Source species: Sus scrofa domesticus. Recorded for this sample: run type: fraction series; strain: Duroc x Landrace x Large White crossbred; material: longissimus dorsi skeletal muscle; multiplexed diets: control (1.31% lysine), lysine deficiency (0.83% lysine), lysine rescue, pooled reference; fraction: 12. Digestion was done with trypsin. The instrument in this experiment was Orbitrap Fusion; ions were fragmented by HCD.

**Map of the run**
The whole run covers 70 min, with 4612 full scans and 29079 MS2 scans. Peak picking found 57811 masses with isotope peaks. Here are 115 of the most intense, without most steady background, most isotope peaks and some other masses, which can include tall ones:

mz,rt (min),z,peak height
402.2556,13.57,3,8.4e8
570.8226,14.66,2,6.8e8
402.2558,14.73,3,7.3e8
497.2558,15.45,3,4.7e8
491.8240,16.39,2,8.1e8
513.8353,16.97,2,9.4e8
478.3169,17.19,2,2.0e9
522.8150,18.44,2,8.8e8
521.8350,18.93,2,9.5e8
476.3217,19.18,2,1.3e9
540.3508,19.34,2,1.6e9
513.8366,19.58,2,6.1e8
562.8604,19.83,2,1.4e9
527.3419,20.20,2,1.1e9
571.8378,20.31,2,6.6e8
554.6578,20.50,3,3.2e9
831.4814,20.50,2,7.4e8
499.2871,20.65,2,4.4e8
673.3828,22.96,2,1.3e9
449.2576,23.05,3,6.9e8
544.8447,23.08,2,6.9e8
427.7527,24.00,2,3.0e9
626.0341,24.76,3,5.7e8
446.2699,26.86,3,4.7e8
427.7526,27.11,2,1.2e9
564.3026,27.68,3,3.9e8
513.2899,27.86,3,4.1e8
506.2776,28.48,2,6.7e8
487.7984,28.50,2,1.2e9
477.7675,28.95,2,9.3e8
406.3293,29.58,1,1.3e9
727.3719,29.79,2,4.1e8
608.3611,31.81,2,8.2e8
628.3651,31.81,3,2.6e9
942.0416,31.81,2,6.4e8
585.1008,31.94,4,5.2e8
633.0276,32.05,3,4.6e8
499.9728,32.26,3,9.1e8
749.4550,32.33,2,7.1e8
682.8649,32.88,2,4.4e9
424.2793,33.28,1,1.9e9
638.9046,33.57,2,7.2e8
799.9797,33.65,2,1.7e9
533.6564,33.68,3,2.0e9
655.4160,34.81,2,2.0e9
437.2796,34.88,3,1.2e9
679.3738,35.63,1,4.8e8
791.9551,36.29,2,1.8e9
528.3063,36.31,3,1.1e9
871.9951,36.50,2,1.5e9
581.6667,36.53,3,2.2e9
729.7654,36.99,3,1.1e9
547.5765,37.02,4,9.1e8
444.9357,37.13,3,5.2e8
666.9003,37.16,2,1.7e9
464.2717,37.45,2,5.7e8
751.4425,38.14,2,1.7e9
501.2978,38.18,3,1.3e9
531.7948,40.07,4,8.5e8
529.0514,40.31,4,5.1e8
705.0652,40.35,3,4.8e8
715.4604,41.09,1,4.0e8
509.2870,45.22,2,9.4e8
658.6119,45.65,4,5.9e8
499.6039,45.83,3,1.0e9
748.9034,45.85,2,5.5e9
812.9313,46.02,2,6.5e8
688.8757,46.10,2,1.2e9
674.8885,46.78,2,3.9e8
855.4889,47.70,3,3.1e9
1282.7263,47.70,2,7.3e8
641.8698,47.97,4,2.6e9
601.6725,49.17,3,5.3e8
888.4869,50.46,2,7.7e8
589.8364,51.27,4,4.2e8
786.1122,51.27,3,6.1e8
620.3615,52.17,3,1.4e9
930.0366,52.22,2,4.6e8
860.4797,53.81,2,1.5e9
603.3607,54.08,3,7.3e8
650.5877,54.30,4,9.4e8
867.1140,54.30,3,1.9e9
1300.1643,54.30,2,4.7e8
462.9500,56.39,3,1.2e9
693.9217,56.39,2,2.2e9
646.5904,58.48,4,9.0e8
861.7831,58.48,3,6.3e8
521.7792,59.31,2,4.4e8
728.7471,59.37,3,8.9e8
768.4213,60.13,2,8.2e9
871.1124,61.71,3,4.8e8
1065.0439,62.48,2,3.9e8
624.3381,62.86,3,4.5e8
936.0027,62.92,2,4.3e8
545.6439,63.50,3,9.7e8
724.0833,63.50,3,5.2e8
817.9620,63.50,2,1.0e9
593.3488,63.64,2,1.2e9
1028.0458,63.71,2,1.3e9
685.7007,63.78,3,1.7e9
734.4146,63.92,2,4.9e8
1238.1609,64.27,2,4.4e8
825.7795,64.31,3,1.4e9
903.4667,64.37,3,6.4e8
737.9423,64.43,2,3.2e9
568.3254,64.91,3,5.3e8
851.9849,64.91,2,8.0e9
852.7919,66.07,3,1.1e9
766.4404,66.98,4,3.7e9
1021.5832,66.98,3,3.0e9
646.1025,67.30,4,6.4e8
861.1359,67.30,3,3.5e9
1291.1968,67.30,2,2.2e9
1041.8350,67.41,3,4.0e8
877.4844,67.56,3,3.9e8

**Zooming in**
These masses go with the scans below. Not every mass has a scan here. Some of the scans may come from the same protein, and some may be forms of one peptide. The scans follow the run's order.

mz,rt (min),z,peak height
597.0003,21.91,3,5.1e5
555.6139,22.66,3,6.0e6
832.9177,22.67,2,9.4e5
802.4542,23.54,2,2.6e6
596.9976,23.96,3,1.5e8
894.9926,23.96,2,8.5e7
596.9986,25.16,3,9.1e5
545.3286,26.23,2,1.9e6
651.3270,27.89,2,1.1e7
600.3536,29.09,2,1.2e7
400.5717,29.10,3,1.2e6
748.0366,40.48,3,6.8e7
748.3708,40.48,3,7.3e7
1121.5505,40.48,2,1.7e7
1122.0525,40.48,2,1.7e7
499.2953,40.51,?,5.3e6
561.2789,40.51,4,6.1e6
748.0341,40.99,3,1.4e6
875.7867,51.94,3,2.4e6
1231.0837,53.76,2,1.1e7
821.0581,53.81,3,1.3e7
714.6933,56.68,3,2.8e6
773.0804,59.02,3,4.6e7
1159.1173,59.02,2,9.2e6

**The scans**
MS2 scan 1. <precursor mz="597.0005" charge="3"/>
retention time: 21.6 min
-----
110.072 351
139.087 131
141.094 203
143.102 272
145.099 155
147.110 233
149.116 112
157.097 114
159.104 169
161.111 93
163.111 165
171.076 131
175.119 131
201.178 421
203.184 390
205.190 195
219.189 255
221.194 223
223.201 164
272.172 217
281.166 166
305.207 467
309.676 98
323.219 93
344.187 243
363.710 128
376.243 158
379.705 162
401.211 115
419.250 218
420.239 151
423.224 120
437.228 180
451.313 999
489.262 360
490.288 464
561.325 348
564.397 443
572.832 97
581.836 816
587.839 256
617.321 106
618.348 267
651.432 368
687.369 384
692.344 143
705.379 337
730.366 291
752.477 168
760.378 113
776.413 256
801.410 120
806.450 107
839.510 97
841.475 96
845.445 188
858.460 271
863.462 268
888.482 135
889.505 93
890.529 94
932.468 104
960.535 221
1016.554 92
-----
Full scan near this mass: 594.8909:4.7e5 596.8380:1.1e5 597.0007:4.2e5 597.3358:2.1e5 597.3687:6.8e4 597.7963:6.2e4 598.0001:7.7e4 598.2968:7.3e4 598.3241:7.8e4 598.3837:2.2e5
What each peak is:
- 451.313: y1
- 564.397: y2
- 651.432: y3
- 752.477: y4
- 839.510: y5
- 419.250: b1
- 490.288: b2
- 561.325: b3
- 618.348: b4
- 705.379: b5
- 776.413: b6
- 687.369: b5-H2O
- 845.445: b7-H2O
- 932.468: b8-H2O
Top candidate: (itraq8)-NAAGSASSSTSLK(itraq8) (confidence 0.99)
Source protein: Titin (A0A480SN35)

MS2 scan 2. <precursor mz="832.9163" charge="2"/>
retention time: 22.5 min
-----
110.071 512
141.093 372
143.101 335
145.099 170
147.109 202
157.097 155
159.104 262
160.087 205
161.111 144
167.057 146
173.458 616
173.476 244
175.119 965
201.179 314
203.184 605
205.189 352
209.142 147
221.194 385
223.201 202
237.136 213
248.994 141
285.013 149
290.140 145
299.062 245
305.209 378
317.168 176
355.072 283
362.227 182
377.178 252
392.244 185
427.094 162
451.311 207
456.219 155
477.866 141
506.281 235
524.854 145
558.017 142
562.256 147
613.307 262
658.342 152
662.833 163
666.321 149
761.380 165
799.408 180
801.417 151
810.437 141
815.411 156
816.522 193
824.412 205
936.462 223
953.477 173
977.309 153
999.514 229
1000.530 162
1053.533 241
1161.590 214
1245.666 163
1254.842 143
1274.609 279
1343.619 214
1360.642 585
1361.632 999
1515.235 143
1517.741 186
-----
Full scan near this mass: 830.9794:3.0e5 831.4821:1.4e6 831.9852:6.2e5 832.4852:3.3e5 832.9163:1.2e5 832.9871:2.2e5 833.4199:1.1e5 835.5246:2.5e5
What each peak is:
- 175.119: y1
- 377.178: y3
- 613.307: y5
- 799.408: y7
- 999.514: y9
- 392.244: b1
- 506.281: b2
- 666.321: b3
- 953.477: b6
- 824.412: prec-NH3++
- 110.071: imm(H)
Top candidate: (itraq8)-SNC(cam)TVSVHVSDR (confidence 0.99)
Source protein: Titin (A0A480SN35)

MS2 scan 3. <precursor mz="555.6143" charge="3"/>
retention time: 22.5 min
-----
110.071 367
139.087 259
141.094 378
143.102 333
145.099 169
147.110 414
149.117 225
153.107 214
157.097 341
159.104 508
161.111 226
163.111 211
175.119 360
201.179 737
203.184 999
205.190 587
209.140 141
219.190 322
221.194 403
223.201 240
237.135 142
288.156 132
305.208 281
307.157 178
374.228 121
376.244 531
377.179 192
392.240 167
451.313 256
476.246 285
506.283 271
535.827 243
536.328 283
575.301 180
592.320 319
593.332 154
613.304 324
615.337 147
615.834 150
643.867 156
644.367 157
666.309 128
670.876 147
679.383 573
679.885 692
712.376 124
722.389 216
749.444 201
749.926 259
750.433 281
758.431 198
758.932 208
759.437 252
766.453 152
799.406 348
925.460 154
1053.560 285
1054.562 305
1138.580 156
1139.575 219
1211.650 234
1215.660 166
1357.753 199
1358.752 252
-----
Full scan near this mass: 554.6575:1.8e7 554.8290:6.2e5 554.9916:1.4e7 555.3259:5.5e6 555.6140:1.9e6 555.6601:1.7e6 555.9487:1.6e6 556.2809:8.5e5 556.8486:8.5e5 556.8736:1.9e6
Same neutral mass as scan 2, at another charge and at about the same time. Recurring here: that scan's b1, b2, b3, y1, y3, y5 and y7.
What each peak is:
- 175.119: y1
- 377.179: y3
- 476.246: y4
- 613.304: y5
- 307.157: y5++
- 712.376: y6
- 799.406: y7
- 392.240: b1
- 506.283: b2
- 666.309: b3
- 110.071: imm(H)
Top candidate: (itraq8)-SNC(cam)TVSVHVSDR (confidence 0.99)
Source protein: Titin (A0A480SN35)

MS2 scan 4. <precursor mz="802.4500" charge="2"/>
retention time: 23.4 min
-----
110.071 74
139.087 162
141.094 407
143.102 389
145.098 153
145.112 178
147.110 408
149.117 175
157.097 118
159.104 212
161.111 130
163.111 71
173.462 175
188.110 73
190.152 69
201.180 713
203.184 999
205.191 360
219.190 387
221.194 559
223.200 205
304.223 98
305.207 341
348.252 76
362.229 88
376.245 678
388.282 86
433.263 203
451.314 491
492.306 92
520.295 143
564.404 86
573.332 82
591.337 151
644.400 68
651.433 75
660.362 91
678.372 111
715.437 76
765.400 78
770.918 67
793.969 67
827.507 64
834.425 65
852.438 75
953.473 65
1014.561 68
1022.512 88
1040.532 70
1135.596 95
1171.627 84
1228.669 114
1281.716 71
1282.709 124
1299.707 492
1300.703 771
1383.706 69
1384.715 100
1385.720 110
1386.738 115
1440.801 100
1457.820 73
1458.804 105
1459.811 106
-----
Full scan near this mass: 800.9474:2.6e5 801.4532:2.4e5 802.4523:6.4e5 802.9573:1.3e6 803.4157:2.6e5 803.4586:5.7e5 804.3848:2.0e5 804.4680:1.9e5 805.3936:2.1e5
Relative to scan 1, the neutral mass is about 185.09 Da lighter. Recurring here: scan 1's y1, y2 and y3. Shifted by that mass: scan 1's b4 to 433.263 (b2 here), b5 to 520.295 (b3 here).
What each peak is:
- 451.314: y1
- 564.404: y2
- 651.433: y3
- 1171.627: y9
- 1228.669: y10
- 376.245: b1
- 433.263: b2
- 520.295: b3
- 591.337: b4
- 678.372: b5
- 765.400: b6
- 852.438: b7
- 953.473: b8
- 1040.532: b9
- 573.332: b4-H2O
- 660.362: b5-H2O
- 834.425: b7-H2O
- 1022.512: b9-H2O
- 1135.596: b10-H2O
- 348.252: a1
- 492.306: a3
Top candidate: (itraq8)-AGSASSSTSLK(itraq8) (confidence 0.99)
Source protein: Titin (A0A480SN35)

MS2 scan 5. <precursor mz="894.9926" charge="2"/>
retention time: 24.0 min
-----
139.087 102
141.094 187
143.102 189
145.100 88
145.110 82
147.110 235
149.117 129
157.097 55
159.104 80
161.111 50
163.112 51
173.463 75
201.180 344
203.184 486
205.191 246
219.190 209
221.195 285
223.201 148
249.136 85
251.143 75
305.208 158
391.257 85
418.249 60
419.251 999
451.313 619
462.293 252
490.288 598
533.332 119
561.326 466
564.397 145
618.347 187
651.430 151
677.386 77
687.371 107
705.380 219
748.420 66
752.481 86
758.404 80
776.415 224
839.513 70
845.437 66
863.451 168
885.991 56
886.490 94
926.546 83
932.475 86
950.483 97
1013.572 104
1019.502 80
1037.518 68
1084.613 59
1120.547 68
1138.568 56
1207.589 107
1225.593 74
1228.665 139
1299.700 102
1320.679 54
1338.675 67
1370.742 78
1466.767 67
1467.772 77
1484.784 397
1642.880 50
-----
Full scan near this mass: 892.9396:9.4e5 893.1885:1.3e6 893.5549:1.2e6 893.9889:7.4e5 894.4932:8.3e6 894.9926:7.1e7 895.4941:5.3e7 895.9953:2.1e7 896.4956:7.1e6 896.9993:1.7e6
The same neutral mass as scan 1, at another charge, but 2 min later. Recurring here: scan 1's b4, b5, b6, y1, y2, y3, y4 and y5.
What each peak is:
- 451.313: y1
- 564.397: y2
- 651.430: y3
- 752.481: y4
- 839.513: y5
- 926.546: y6
- 1013.572: y7
- 1084.613: y8
- 1228.665: y10
- 1299.700: y11
- 1370.742: y12
- 419.251: b1
- 490.288: b2
- 561.326: b3
- 618.347: b4
- 705.380: b5
- 776.415: b6
- 863.451: b7
- 950.483: b8
- 1037.518: b9
- 1138.568: b10
- 1225.593: b11
- 1338.675: b12
- 687.371: b5-H2O
- 758.404: b6-H2O
- 845.437: b7-H2O
- 932.475: b8-H2O
- 1019.502: b9-H2O
- 1120.547: b10-H2O
- 1207.589: b11-H2O
- 1320.679: b12-H2O
- 391.257: a1
- 462.293: a2
- 533.332: a3
- 677.386: a5
- 748.420: a6
- 885.991: prec-H2O++
- 886.490: prec-NH3++
Top candidate: (itraq8)-NAAGSASSSTSLK(itraq8) (confidence 0.99)
Source protein: Titin (A0A480SN35)

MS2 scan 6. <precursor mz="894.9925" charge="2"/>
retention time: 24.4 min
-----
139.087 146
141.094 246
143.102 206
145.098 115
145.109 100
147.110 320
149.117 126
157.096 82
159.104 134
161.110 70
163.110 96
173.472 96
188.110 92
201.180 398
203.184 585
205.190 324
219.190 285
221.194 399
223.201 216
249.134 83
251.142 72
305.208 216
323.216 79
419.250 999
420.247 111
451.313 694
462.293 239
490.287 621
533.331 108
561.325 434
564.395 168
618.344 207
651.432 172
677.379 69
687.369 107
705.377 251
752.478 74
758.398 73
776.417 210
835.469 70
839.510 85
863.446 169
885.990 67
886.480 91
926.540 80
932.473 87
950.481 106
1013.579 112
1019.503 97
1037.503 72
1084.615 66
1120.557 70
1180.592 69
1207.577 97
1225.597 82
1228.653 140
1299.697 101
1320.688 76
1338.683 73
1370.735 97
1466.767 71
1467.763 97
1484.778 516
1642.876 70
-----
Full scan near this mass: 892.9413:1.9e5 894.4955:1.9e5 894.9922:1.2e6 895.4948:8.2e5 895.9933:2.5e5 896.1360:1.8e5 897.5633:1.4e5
The same precursor as scan 5 and at about the same time. The peaks in common include scan 5's y4, y5, y6, y7, y8, y10, y11 and y12.
What each peak is:
- 451.313: y1
- 564.395: y2
- 651.432: y3
- 752.478: y4
- 839.510: y5
- 926.540: y6
- 1013.579: y7
- 1084.615: y8
- 1228.653: y10
- 1299.697: y11
- 1370.735: y12
- 419.250: b1
- 490.287: b2
- 561.325: b3
- 618.344: b4
- 705.377: b5
- 776.417: b6
- 863.446: b7
- 950.481: b8
- 1037.503: b9
- 1225.597: b11
- 1338.683: b12
- 687.369: b5-H2O
- 758.398: b6-H2O
- 932.473: b8-H2O
- 1019.503: b9-H2O
- 1120.557: b10-H2O
- 1207.577: b11-H2O
- 1320.688: b12-H2O
- 462.293: a2
- 533.331: a3
- 677.379: a5
- 885.990: prec-H2O++
- 886.480: prec-NH3++
- 305.208: whole tag
Top candidate: (itraq8)-NAAGSASSSTSLK(itraq8) (confidence 0.99)
Source protein: Titin (A0A480SN35)

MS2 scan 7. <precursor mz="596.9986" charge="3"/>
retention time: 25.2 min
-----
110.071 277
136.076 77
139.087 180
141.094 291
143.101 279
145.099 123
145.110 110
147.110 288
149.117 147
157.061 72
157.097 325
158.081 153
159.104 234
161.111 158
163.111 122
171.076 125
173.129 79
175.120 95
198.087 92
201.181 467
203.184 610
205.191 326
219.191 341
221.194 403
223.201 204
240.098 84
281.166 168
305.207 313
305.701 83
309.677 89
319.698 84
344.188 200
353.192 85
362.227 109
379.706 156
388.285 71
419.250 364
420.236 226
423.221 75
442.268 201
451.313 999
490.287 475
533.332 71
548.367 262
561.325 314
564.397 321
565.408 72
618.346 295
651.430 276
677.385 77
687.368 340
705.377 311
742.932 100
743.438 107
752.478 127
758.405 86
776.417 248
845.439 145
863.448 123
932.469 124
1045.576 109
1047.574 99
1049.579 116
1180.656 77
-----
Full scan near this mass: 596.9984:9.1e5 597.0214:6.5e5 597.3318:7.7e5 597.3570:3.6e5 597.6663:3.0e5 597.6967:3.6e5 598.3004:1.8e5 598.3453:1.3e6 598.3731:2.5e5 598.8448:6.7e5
The same neutral mass as scan 5, at another charge. Shared peaks include that scan's b4, b5, b6, b7, y1, y2, y3 and y4.
What each peak is:
- 451.313: y1
- 564.397: y2
- 651.430: y3
- 752.478: y4
- 419.250: b1
- 490.287: b2
- 561.325: b3
- 618.346: b4
- 705.377: b5
- 776.417: b6
- 863.448: b7
- 687.368: b5-H2O
- 758.405: b6-H2O
- 845.439: b7-H2O
- 932.469: b8-H2O
- 533.332: a3
- 677.385: a5
Top candidate: (itraq8)-NAAGSASSSTSLK(itraq8) (confidence 0.99)
Source protein: Titin (A0A480SN35)

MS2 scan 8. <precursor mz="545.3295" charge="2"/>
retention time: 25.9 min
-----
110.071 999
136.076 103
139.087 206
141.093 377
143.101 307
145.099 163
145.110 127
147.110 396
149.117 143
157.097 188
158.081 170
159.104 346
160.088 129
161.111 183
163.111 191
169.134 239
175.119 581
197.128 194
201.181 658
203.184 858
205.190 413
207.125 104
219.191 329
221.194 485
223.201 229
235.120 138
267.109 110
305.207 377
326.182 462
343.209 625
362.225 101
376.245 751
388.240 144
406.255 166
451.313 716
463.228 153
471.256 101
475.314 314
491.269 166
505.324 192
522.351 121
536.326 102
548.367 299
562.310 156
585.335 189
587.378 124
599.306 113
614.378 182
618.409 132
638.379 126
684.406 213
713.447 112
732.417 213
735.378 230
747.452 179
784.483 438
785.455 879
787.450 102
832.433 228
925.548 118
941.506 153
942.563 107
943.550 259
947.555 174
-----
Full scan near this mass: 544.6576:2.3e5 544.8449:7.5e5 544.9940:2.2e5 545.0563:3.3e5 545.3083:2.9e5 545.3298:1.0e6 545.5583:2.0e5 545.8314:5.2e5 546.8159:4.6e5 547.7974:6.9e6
What each peak is:
- 175.119: y1
- 343.209: y3
- 585.335: y5
- 684.406: y6
- 406.255: b1
- 505.324: b2
- 618.409: b3
- 747.452: b4
- 326.182: y3-NH3
- 536.326: prec-H2O++
Top candidate: (itraq8)-TVLEPAR (confidence 0.95)
Source protein: Titin (A0A480SN35)

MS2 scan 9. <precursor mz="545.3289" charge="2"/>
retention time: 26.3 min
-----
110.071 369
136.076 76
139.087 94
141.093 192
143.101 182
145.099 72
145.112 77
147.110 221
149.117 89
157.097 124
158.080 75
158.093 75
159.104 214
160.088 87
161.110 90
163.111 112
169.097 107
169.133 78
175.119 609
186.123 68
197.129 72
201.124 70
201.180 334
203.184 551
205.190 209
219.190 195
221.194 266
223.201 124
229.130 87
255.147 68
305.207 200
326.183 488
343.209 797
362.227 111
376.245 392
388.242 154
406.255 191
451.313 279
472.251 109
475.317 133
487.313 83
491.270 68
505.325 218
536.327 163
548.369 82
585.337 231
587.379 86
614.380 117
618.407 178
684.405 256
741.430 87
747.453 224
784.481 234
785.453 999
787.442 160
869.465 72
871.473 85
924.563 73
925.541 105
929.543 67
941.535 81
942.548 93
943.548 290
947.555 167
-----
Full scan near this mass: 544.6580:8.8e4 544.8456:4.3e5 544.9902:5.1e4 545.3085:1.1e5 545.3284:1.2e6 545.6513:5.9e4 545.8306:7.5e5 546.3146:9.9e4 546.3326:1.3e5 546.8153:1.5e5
Same precursor as scan 8 and at about the same time. Shared peaks include scan 8's b1, b2, b3, b4, y1, y3, y5 and y6.
What each peak is:
- 175.119: y1
- 343.209: y3
- 472.251: y4
- 585.337: y5
- 684.405: y6
- 406.255: b1
- 505.325: b2
- 618.407: b3
- 747.453: b4
- 158.093: y1-NH3
- 229.130: y2-NH3
- 326.183: y3-NH3
- 487.313: b2-H2O
- 536.327: prec-H2O++
Top candidate: (itraq8)-TVLEPAR (confidence 0.95)
Source protein: Titin (A0A480SN35)

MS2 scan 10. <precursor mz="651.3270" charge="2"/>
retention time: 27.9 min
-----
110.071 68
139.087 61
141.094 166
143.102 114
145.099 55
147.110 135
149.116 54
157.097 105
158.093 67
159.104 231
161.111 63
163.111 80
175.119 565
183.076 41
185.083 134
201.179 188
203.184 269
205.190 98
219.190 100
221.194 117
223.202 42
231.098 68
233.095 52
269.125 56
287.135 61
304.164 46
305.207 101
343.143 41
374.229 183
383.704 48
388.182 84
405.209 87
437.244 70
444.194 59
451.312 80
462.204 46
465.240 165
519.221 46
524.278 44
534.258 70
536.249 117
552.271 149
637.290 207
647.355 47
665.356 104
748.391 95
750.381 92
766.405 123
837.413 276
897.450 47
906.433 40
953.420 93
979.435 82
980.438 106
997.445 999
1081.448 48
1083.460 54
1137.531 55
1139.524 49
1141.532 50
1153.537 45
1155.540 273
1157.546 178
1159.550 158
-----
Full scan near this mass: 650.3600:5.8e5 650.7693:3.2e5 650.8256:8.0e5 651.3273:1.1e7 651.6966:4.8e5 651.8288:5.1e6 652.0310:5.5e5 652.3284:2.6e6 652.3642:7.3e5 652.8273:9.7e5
What each peak is:
- 175.119: y1
- 304.164: y2
- 405.209: y3
- 536.249: y4
- 637.290: y5
- 750.381: y6
- 837.413: y7
- 465.240: b1
- 552.271: b2
- 665.356: b3
- 766.405: b4
- 897.450: b5
- 158.093: y1-NH3
- 287.135: y2-NH3
- 388.182: y3-NH3
- 519.221: y4-NH3
- 534.258: b2-H2O
- 647.355: b3-H2O
- 748.391: b4-H2O
- 437.244: a1
- 524.278: a2
Top candidate: (itraq8)-C(cam)SITMTER (confidence 0.99)
Source protein: Titin (A0A480SN35)

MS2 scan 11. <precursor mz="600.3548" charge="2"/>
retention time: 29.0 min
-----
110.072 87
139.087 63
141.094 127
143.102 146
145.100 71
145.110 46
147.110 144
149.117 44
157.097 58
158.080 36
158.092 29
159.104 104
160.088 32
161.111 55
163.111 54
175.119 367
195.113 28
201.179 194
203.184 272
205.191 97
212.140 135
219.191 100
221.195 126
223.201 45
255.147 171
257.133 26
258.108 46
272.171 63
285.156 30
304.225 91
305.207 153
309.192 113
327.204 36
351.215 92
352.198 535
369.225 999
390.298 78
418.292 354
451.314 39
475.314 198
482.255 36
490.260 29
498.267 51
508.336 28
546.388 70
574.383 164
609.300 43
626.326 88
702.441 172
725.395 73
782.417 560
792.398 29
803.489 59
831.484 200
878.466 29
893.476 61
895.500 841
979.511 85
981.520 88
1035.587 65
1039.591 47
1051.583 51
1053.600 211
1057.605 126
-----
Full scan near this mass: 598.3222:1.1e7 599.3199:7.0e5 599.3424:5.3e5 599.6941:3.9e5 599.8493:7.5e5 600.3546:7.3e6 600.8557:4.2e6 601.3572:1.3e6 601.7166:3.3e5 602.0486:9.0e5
What each peak is:
- 175.119: y1
- 272.171: y2
- 369.225: y3
- 498.267: y4
- 626.326: y5
- 725.395: y6
- 782.417: y7
- 418.292: b1
- 475.314: b2
- 574.383: b3
- 702.441: b4
- 831.484: b5
- 158.092: y1-NH3
- 255.147: y2-NH3
- 351.215: y3-H2O
- 352.198: y3-NH3
- 609.300: y5-NH3
- 390.298: a1
- 546.388: a3
- 803.489: a5
- 157.097: internal-GV
- 195.113: internal-PP
- 258.108: internal-QE
- 285.156: internal-GVQ
Top candidate: (itraq8)-LGVQEPPR (confidence 0.99)
Source protein: Titin (A0A480SN35)

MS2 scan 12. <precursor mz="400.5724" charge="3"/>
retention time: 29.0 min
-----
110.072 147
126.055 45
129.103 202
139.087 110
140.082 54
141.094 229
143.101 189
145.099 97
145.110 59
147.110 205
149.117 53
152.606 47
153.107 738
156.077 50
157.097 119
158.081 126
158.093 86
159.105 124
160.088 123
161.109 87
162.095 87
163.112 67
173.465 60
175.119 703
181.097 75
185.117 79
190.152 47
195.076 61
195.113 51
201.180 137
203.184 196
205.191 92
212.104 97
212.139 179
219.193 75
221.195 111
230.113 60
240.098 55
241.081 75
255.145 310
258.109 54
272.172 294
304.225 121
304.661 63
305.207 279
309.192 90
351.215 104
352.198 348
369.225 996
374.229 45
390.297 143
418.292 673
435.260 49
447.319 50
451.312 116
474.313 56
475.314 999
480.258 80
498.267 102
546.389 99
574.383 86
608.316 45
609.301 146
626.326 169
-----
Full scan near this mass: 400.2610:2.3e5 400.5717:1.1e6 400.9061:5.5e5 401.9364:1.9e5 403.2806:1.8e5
Same neutral mass as scan 11, at another charge and at about the same time. Shared peaks include that scan's b1, b2, b3, y1, y2, y3, y4 and y5.
What each peak is:
- 175.119: y1
- 272.172: y2
- 369.225: y3
- 185.117: y3++
- 498.267: y4
- 626.326: y5
- 418.292: b1
- 475.314: b2
- 574.383: b3
- 158.093: y1-NH3
- 255.145: y2-NH3
- 351.215: y3-H2O
- 352.198: y3-NH3
- 480.258: y4-H2O
- 608.316: y5-H2O
- 609.301: y5-NH3
- 304.661: y5-H2O++
- 447.319: a2
- 546.389: a3
- 129.103: internal-GV-CO
- 157.097: internal-GV
- 195.113: internal-PP
- 230.113: internal-QE-CO
- 240.098: internal-QE-H2O
- 258.109: internal-QE
Top candidate: (itraq8)-LGVQEPPR (confidence 0.99)
Source protein: Titin (A0A480SN35)

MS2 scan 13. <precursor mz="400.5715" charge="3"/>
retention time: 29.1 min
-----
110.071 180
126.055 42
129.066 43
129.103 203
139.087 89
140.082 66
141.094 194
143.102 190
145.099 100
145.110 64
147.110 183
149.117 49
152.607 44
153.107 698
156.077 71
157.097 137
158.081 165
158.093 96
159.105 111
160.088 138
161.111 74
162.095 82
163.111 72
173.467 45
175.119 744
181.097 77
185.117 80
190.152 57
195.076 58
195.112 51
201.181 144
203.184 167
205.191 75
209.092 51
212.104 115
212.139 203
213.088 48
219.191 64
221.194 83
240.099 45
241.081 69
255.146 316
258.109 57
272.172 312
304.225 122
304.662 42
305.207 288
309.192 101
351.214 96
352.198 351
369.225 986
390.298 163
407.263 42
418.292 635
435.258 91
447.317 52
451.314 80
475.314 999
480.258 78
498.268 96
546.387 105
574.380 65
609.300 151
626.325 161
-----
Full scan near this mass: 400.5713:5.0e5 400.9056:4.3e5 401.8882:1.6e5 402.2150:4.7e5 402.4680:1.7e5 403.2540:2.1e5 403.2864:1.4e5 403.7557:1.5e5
The same neutral mass as scan 11, at another charge and at about the same time. Shared peaks include that scan's b1, b2, b3, y1, y2, y3, y4 and y5.
What each peak is:
- 175.119: y1
- 272.172: y2
- 369.225: y3
- 185.117: y3++
- 498.268: y4
- 626.325: y5
- 418.292: b1
- 475.314: b2
- 574.380: b3
- 158.093: y1-NH3
- 255.146: y2-NH3
- 351.214: y3-H2O
- 352.198: y3-NH3
- 480.258: y4-H2O
- 609.300: y5-NH3
- 304.662: y5-H2O++
- 390.298: a1
- 447.317: a2
- 546.387: a3
- 129.103: internal-GV-CO
- 157.097: internal-GV
- 195.112: internal-PP
- 240.099: internal-QE-H2O
- 258.109: internal-QE
Top candidate: (itraq8)-LGVQEPPR (confidence 0.99)
Source protein: Titin (A0A480SN35)

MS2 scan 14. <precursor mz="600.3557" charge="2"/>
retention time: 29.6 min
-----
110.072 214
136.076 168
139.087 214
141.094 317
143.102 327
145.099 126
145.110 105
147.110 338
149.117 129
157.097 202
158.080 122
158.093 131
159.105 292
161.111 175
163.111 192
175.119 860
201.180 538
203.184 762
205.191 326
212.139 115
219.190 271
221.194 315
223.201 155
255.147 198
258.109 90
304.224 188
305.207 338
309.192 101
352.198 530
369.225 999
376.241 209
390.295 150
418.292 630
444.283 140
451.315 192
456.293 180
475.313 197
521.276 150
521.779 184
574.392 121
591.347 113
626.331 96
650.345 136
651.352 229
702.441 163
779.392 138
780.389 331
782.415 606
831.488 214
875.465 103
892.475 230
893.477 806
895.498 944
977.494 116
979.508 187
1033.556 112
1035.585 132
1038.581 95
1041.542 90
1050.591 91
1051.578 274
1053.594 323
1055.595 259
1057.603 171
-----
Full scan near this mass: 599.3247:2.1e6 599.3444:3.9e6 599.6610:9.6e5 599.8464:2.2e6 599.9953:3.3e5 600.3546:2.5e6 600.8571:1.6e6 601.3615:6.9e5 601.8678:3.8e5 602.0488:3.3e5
The same neutral mass as scan 12, at another charge. Recurring here: that scan's b1, b2, b3, y1, y3 and y5.
What each peak is:
- 175.119: y1
- 369.225: y3
- 626.331: y5
- 782.415: y7
- 418.292: b1
- 475.313: b2
- 574.392: b3
- 702.441: b4
- 831.488: b5
- 158.093: y1-NH3
- 255.147: y2-NH3
- 352.198: y3-NH3
- 390.295: a1
- 591.347: prec-H2O++
Top candidate: (itraq8)-LGVQEPPR (confidence 0.98)
Source protein: Titin (A0A480SN35)

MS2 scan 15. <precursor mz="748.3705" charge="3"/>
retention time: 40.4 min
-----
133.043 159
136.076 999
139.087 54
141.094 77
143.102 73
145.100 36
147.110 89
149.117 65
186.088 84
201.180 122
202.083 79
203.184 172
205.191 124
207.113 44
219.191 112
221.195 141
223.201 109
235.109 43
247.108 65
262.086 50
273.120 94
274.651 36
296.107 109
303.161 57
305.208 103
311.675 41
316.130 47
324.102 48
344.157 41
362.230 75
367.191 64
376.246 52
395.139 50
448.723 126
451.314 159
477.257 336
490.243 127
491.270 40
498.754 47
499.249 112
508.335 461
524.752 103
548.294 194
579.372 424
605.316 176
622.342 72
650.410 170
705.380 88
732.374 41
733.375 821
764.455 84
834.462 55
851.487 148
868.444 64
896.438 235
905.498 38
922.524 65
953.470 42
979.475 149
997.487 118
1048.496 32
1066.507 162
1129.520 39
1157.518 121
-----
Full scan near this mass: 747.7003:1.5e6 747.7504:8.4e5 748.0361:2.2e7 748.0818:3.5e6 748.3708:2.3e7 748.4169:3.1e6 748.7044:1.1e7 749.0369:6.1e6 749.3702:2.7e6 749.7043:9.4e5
What each peak is:
- 451.314: y1
- 508.335: y2
- 579.372: y3
- 650.410: y4
- 764.455: y5
- 851.487: y6
- 922.524: y7
- 362.230: b1
- 477.257: b2
- 548.294: b3
- 605.316: b4
- 733.375: b5
- 896.438: b6
- 997.487: b7
- 1157.518: b8
- 834.462: y6-NH3
- 905.498: y7-NH3
- 979.475: b7-H2O
- 705.380: a5
- 868.444: a6
- 1129.520: a8
- 186.088: internal-GQ
- 202.083: internal-SN
- 207.113: internal-YA-CO
- 235.109: internal-YA
- 262.086: internal-TC(cam)
- 273.120: internal-ASN
- 296.107: internal-C(cam)Y-CO
- 324.102: internal-C(cam)Y
- 344.157: internal-ASNA
- 395.139: internal-C(cam)YA
- 133.043: imm(C(cam))
- 136.076: imm(Y)
Top candidate: (itraq8)-GDAGQYTC(cam)YASNAAGK(itraq8) picked at isotope +1 (confidence 0.99)
Source protein: Titin (A0A480SN35)

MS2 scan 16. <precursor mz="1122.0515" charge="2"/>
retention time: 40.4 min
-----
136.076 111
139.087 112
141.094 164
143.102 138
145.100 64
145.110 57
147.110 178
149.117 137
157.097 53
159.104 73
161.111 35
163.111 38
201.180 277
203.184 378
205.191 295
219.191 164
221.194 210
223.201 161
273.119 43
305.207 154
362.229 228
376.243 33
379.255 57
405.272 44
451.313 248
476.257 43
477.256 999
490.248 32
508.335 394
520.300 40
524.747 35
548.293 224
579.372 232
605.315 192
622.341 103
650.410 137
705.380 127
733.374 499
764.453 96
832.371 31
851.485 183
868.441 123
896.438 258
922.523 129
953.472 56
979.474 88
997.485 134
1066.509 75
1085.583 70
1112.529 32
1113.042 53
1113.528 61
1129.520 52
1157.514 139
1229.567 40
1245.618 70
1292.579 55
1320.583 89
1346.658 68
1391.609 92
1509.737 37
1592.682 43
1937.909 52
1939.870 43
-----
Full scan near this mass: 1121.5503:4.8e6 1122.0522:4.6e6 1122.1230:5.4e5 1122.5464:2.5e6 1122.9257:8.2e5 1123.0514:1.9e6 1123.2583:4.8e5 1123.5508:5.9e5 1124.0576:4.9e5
What each peak is:
- 451.313: y1
- 508.335: y2
- 579.372: y3
- 650.410: y4
- 764.453: y5
- 851.485: y6
- 922.523: y7
- 1085.583: y8
- 1245.618: y9
- 1346.658: y10
- 1509.737: y11
- 362.229: b1
- 477.256: b2
- 548.293: b3
- 605.315: b4
- 733.374: b5
- 896.438: b6
- 997.485: b7
- 1157.514: b8
- 1320.583: b9
- 1391.609: b10
- 1592.682: b12
- 979.474: b7-H2O
- 520.300: a3
- 705.380: a5
- 868.441: a6
- 1129.520: a8
- 1292.579: a9
- 1112.529: prec-H2O++
- 1113.042: prec-NH3++
- 273.119: internal-ASN
- 136.076: imm(Y)
Top candidate: (itraq8)-GDAGQYTC(cam)YASNAAGK(itraq8) picked at isotope +1 (confidence 0.99)
Source protein: Titin (A0A480SN35)

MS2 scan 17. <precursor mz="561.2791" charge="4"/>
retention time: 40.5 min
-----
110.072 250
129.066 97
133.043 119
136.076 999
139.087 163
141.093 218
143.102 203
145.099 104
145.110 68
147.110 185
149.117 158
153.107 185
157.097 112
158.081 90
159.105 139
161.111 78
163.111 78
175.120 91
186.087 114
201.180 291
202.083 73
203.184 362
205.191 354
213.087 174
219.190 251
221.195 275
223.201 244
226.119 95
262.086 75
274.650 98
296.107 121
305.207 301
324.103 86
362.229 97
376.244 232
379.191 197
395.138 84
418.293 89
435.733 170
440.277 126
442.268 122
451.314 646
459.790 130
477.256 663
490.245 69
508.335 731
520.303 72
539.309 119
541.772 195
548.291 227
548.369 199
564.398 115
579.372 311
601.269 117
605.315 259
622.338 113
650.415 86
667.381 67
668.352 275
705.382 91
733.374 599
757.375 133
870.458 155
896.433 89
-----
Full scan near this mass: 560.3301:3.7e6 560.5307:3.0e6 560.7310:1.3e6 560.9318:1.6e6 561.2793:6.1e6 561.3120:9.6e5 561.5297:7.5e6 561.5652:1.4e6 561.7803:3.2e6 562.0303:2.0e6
What each peak is:
- 451.314: y1
- 508.335: y2
- 579.372: y3
- 362.229: b1
- 477.256: b2
- 548.291: b3
- 605.315: b4
- 733.374: b5
- 896.433: b6
- 520.303: a3
- 395.138: internal-C(cam)YA
- 133.043: imm(C(cam))
- 136.076: imm(Y)
- 305.207: whole tag
Top candidate: (itraq8)-GDAGQYTC(cam)YASNAAGK(itraq8) (confidence 0.99)
Source protein: Titin (A0A480SN35)

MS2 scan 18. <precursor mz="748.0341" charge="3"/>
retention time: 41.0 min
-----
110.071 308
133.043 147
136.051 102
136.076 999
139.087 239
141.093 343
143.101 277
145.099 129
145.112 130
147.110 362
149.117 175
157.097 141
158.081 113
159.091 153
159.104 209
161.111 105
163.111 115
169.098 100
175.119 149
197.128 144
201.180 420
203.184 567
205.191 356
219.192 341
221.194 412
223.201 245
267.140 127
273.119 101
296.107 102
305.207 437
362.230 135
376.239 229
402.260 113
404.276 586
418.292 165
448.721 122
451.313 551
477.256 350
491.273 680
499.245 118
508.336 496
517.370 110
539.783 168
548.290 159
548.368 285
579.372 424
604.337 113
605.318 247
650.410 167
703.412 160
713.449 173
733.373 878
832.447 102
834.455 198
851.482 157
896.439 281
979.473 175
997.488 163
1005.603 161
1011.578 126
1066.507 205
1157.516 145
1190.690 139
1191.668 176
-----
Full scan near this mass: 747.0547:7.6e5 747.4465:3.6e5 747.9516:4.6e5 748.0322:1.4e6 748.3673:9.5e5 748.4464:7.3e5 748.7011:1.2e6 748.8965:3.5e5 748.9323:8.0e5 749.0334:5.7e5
Same neutral mass as scan 17, at another charge and at about the same time. The peaks in common include scan 17's b2, b3, b4, b5, b6, y1, y2 and y3.
What each peak is:
- 451.313: y1
- 508.336: y2
- 579.372: y3
- 650.410: y4
- 851.482: y6
- 362.230: b1
- 477.256: b2
- 548.290: b3
- 605.318: b4
- 733.373: b5
- 896.439: b6
- 997.488: b7
- 1157.516: b8
- 834.455: y6-NH3
- 979.473: b7-H2O
- 273.119: internal-ASN
- 133.043: imm(C(cam))
- 136.076: imm(Y)
Top candidate: (itraq8)-GDAGQYTC(cam)YASNAAGK(itraq8) (confidence 0.99)
Source protein: Titin (A0A480SN35)

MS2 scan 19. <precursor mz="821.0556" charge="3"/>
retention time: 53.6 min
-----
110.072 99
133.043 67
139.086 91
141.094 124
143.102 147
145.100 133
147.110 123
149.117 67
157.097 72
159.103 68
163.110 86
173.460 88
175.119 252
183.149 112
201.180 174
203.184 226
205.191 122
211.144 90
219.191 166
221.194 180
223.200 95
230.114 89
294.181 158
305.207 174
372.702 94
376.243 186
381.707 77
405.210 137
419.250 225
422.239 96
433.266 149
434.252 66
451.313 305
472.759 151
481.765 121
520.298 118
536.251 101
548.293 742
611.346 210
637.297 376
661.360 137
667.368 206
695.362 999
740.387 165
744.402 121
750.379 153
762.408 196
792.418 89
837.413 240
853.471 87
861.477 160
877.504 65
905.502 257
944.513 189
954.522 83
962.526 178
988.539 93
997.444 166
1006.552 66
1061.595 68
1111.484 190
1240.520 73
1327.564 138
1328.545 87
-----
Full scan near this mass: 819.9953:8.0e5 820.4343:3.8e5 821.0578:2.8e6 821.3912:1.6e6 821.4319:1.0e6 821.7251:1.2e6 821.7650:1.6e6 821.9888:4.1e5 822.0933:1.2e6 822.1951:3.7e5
Against scan 10, this peptide measures about 1159.51 Da heavier. The peaks in common include scan 10's y1, y3, y4, y5, y6 and y7.
What each peak is:
- 175.119: y1
- 405.210: y3
- 536.251: y4
- 637.297: y5
- 750.379: y6
- 837.413: y7
- 997.444: y8
- 1111.484: y9
- 1240.520: y10
- 1327.564: y11
- 419.250: b1
- 548.293: b2
- 695.362: b3
- 792.418: b4
- 905.502: b5
- 1006.552: b6
- 988.539: b6-H2O
- 520.298: a2
- 667.368: a3
- 877.504: a5
- 183.149: internal-PL-CO
- 211.144: internal-PL
- 230.114: internal-TQ
- 133.043: imm(C(cam))
Top candidate: (itraq8)-NEFPLTQSENC(cam)SITMTER (confidence 0.99)
Source protein: Titin (A0A480SN35)

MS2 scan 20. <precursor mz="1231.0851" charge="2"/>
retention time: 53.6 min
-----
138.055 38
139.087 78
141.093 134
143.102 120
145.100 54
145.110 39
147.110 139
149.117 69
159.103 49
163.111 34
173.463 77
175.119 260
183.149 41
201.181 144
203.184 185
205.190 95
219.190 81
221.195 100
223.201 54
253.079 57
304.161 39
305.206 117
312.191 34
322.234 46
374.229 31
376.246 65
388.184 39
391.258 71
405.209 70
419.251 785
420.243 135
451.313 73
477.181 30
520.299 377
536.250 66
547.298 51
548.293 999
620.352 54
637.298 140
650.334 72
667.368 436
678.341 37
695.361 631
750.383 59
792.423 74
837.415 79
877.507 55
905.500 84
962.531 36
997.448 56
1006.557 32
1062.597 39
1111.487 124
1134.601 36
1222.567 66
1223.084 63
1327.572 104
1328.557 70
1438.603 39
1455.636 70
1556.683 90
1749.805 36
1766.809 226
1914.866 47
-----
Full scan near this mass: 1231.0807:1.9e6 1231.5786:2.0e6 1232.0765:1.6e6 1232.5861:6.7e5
The same neutral mass as scan 19, in a different charge state and at about the same time. Shared peaks include that scan's y3, y4, y5, y6, y7, y8, y9 and y11.
What each peak is:
- 175.119: y1
- 304.161: y2
- 405.209: y3
- 536.250: y4
- 637.298: y5
- 750.383: y6
- 837.415: y7
- 997.448: y8
- 1111.487: y9
- 1327.572: y11
- 1455.636: y12
- 1556.683: y13
- 1766.809: y15
- 419.251: b1
- 548.293: b2
- 695.361: b3
- 792.423: b4
- 905.500: b5
- 1006.557: b6
- 1134.601: b7
- 388.184: y3-NH3
- 1438.603: y12-NH3
- 1749.805: y15-NH3
- 678.341: b3-NH3
- 391.258: a1
- 520.299: a2
- 667.368: a3
- 877.507: a5
- 1222.567: prec-NH3++
- 312.191: internal-PLT
Top candidate: (itraq8)-NEFPLTQSENC(cam)SITMTER (confidence 0.99)
Source protein: Titin (A0A480SN35)

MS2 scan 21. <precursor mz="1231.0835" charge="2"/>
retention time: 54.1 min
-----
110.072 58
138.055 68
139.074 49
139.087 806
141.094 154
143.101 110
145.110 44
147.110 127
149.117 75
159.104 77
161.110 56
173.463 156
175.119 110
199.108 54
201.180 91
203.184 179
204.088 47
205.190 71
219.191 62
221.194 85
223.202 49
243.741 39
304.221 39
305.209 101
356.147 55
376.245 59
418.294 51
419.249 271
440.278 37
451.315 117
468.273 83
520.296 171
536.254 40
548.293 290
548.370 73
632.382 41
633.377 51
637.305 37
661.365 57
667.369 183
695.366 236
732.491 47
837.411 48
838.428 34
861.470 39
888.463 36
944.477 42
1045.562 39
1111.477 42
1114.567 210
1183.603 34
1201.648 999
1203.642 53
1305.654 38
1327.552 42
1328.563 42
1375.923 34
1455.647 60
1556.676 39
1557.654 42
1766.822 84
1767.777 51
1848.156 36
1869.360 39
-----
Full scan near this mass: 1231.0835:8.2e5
Same precursor as scan 20. Shared peaks include scan 20's y4, y5, y7, y9, y11, y12, y13 and y15.
What each peak is:
- 175.119: y1
- 536.254: y4
- 637.305: y5
- 837.411: y7
- 1111.477: y9
- 1327.552: y11
- 1455.647: y12
- 1556.676: y13
- 1766.822: y15
- 419.249: b1
- 548.293: b2
- 695.366: b3
- 888.463: b5-NH3
- 1203.642: b8-H2O
- 520.296: a2
- 667.369: a3
- 1328.563: y11 isotope
Top candidate: (itraq8)-NEFPLTQSENC(cam)SITMTER (confidence 0.99)
Source protein: Titin (A0A480SN35)

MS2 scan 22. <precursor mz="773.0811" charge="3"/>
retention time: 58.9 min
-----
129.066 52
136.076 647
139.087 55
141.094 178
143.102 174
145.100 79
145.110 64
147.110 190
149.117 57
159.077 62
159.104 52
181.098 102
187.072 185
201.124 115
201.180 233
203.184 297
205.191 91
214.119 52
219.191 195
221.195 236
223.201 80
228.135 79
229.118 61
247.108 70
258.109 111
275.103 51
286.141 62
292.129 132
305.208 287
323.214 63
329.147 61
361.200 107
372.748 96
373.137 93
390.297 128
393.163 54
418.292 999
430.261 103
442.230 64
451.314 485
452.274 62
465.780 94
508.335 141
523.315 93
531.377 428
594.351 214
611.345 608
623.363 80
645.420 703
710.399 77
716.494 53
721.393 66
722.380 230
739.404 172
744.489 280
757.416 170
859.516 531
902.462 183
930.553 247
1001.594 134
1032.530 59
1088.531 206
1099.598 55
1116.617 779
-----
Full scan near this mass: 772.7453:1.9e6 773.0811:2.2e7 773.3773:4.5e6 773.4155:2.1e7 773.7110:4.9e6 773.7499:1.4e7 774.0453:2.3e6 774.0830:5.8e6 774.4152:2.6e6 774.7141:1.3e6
What each peak is:
- 451.314: y1
- 611.345: y2
- 739.404: y3
- 902.462: y4
- 1088.531: y6
- 418.292: b1
- 531.377: b2
- 645.420: b3
- 744.489: b4
- 859.516: b5
- 930.553: b6
- 1001.594: b7
- 1116.617: b8
- 721.393: y3-H2O
- 722.380: y3-NH3
- 1099.598: b8-NH3
- 390.297: a1
- 716.494: a4
- 159.077: internal-DA-CO
- 187.072: internal-DA
- 201.124: internal-DI-CO
- 214.119: internal-NV
- 228.135: internal-LN
- 229.118: internal-DI
- 258.109: internal-DAA
- 286.141: internal-VDA
- 292.129: internal-YQ
- 329.147: internal-NVD
- 373.137: internal-DAAD
- 442.230: internal-LNVD
- 136.076: imm(Y)
Top candidate: (itraq8)-ILNVDAADIGEYQC(cam)K(itraq8) (confidence 0.99)
Source protein: Titin (A0A480SN35)

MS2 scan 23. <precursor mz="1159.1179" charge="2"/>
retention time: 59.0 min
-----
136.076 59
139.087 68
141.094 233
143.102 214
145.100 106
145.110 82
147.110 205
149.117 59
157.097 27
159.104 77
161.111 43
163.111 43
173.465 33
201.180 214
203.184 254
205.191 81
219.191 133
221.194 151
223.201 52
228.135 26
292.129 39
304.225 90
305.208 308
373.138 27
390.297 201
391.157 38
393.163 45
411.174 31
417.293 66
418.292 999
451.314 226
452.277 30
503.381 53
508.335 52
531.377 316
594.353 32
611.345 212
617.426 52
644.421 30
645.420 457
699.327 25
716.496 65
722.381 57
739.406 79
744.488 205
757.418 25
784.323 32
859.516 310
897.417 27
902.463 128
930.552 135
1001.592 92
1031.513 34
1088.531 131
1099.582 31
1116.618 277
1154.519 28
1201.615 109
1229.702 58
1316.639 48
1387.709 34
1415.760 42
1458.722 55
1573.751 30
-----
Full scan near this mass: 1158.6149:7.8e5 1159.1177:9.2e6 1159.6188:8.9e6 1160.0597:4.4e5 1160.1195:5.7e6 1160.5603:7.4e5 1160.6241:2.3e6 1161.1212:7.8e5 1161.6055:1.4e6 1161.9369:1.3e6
The same neutral mass as scan 22, at another charge and at about the same time. Shared peaks include scan 22's b6, b7, b8, y1, y2, y3, y4 and y6.
What each peak is:
- 451.314: y1
- 611.345: y2
- 739.406: y3
- 902.463: y4
- 1031.513: y5
- 1088.531: y6
- 1201.615: y7
- 1316.639: y8
- 1458.722: y10
- 1573.751: y11
- 418.292: b1
- 531.377: b2
- 645.420: b3
- 744.488: b4
- 859.516: b5
- 930.552: b6
- 1001.592: b7
- 1116.618: b8
- 1229.702: b9
- 1415.760: b11
- 722.381: y3-NH3
- 1099.582: b8-NH3
- 390.297: a1
- 503.381: a2
- 617.426: a3
- 716.496: a4
- 228.135: internal-LN
- 292.129: internal-YQ
- 136.076: imm(Y)
Top candidate: (itraq8)-ILNVDAADIGEYQC(cam)K(itraq8) (confidence 0.99)
Source protein: Titin (A0A480SN35)

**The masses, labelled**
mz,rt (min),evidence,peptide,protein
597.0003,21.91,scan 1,(itraq8)-NAAGSASSSTSLK(itraq8),Titin (A0A480SN35)
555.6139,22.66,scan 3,(itraq8)-SNC(cam)TVSVHVSDR,Titin (A0A480SN35)
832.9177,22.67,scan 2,(itraq8)-SNC(cam)TVSVHVSDR,Titin (A0A480SN35)
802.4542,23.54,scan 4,(itraq8)-AGSASSSTSLK(itraq8),Titin (A0A480SN35)
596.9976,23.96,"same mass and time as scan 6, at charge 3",(itraq8)-NAAGSASSSTSLK(itraq8),Titin (A0A480SN35)
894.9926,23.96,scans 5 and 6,(itraq8)-NAAGSASSSTSLK(itraq8),Titin (A0A480SN35)
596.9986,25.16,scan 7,(itraq8)-NAAGSASSSTSLK(itraq8),Titin (A0A480SN35)
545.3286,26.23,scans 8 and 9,(itraq8)-TVLEPAR,Titin (A0A480SN35)
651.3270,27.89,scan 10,(itraq8)-C(cam)SITMTER,Titin (A0A480SN35)
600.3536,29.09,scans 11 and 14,(itraq8)-LGVQEPPR,Titin (A0A480SN35)
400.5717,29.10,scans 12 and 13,(itraq8)-LGVQEPPR,Titin (A0A480SN35)
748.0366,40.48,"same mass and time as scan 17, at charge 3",(itraq8)-GDAGQYTC(cam)YASNAAGK(itraq8),Titin (A0A480SN35)
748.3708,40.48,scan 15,(itraq8)-GDAGQYTC(cam)YASNAAGK(itraq8) picked at isotope +1,Titin (A0A480SN35)
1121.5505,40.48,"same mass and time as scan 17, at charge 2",(itraq8)-GDAGQYTC(cam)YASNAAGK(itraq8),Titin (A0A480SN35)
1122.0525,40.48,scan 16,(itraq8)-GDAGQYTC(cam)YASNAAGK(itraq8) picked at isotope +1,Titin (A0A480SN35)
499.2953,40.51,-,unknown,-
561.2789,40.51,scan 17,(itraq8)-GDAGQYTC(cam)YASNAAGK(itraq8),Titin (A0A480SN35)
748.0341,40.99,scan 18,(itraq8)-GDAGQYTC(cam)YASNAAGK(itraq8),Titin (A0A480SN35)
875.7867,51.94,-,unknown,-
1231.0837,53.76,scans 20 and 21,(itraq8)-NEFPLTQSENC(cam)SITMTER,Titin (A0A480SN35)
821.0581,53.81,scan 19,(itraq8)-NEFPLTQSENC(cam)SITMTER,Titin (A0A480SN35)
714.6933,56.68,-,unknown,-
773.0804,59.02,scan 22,(itraq8)-ILNVDAADIGEYQC(cam)K(itraq8),Titin (A0A480SN35)
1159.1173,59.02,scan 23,(itraq8)-ILNVDAADIGEYQC(cam)K(itraq8),Titin (A0A480SN35)

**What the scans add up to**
- Scans 1, 2, 3, 4, 5, 6, 7, 8, 9, 10, 11, 12, 13, 14, 15, 16, 17, 18, 19, 20, 21, 22 and 23: 9 peptides of Titin (A0A480SN35). These scans cover residues 2107-2113, 2193-2204, 2430-2447, 2744-2759, 2766-2773, 2849-2861 and 2925-2939 of its 28113 residues.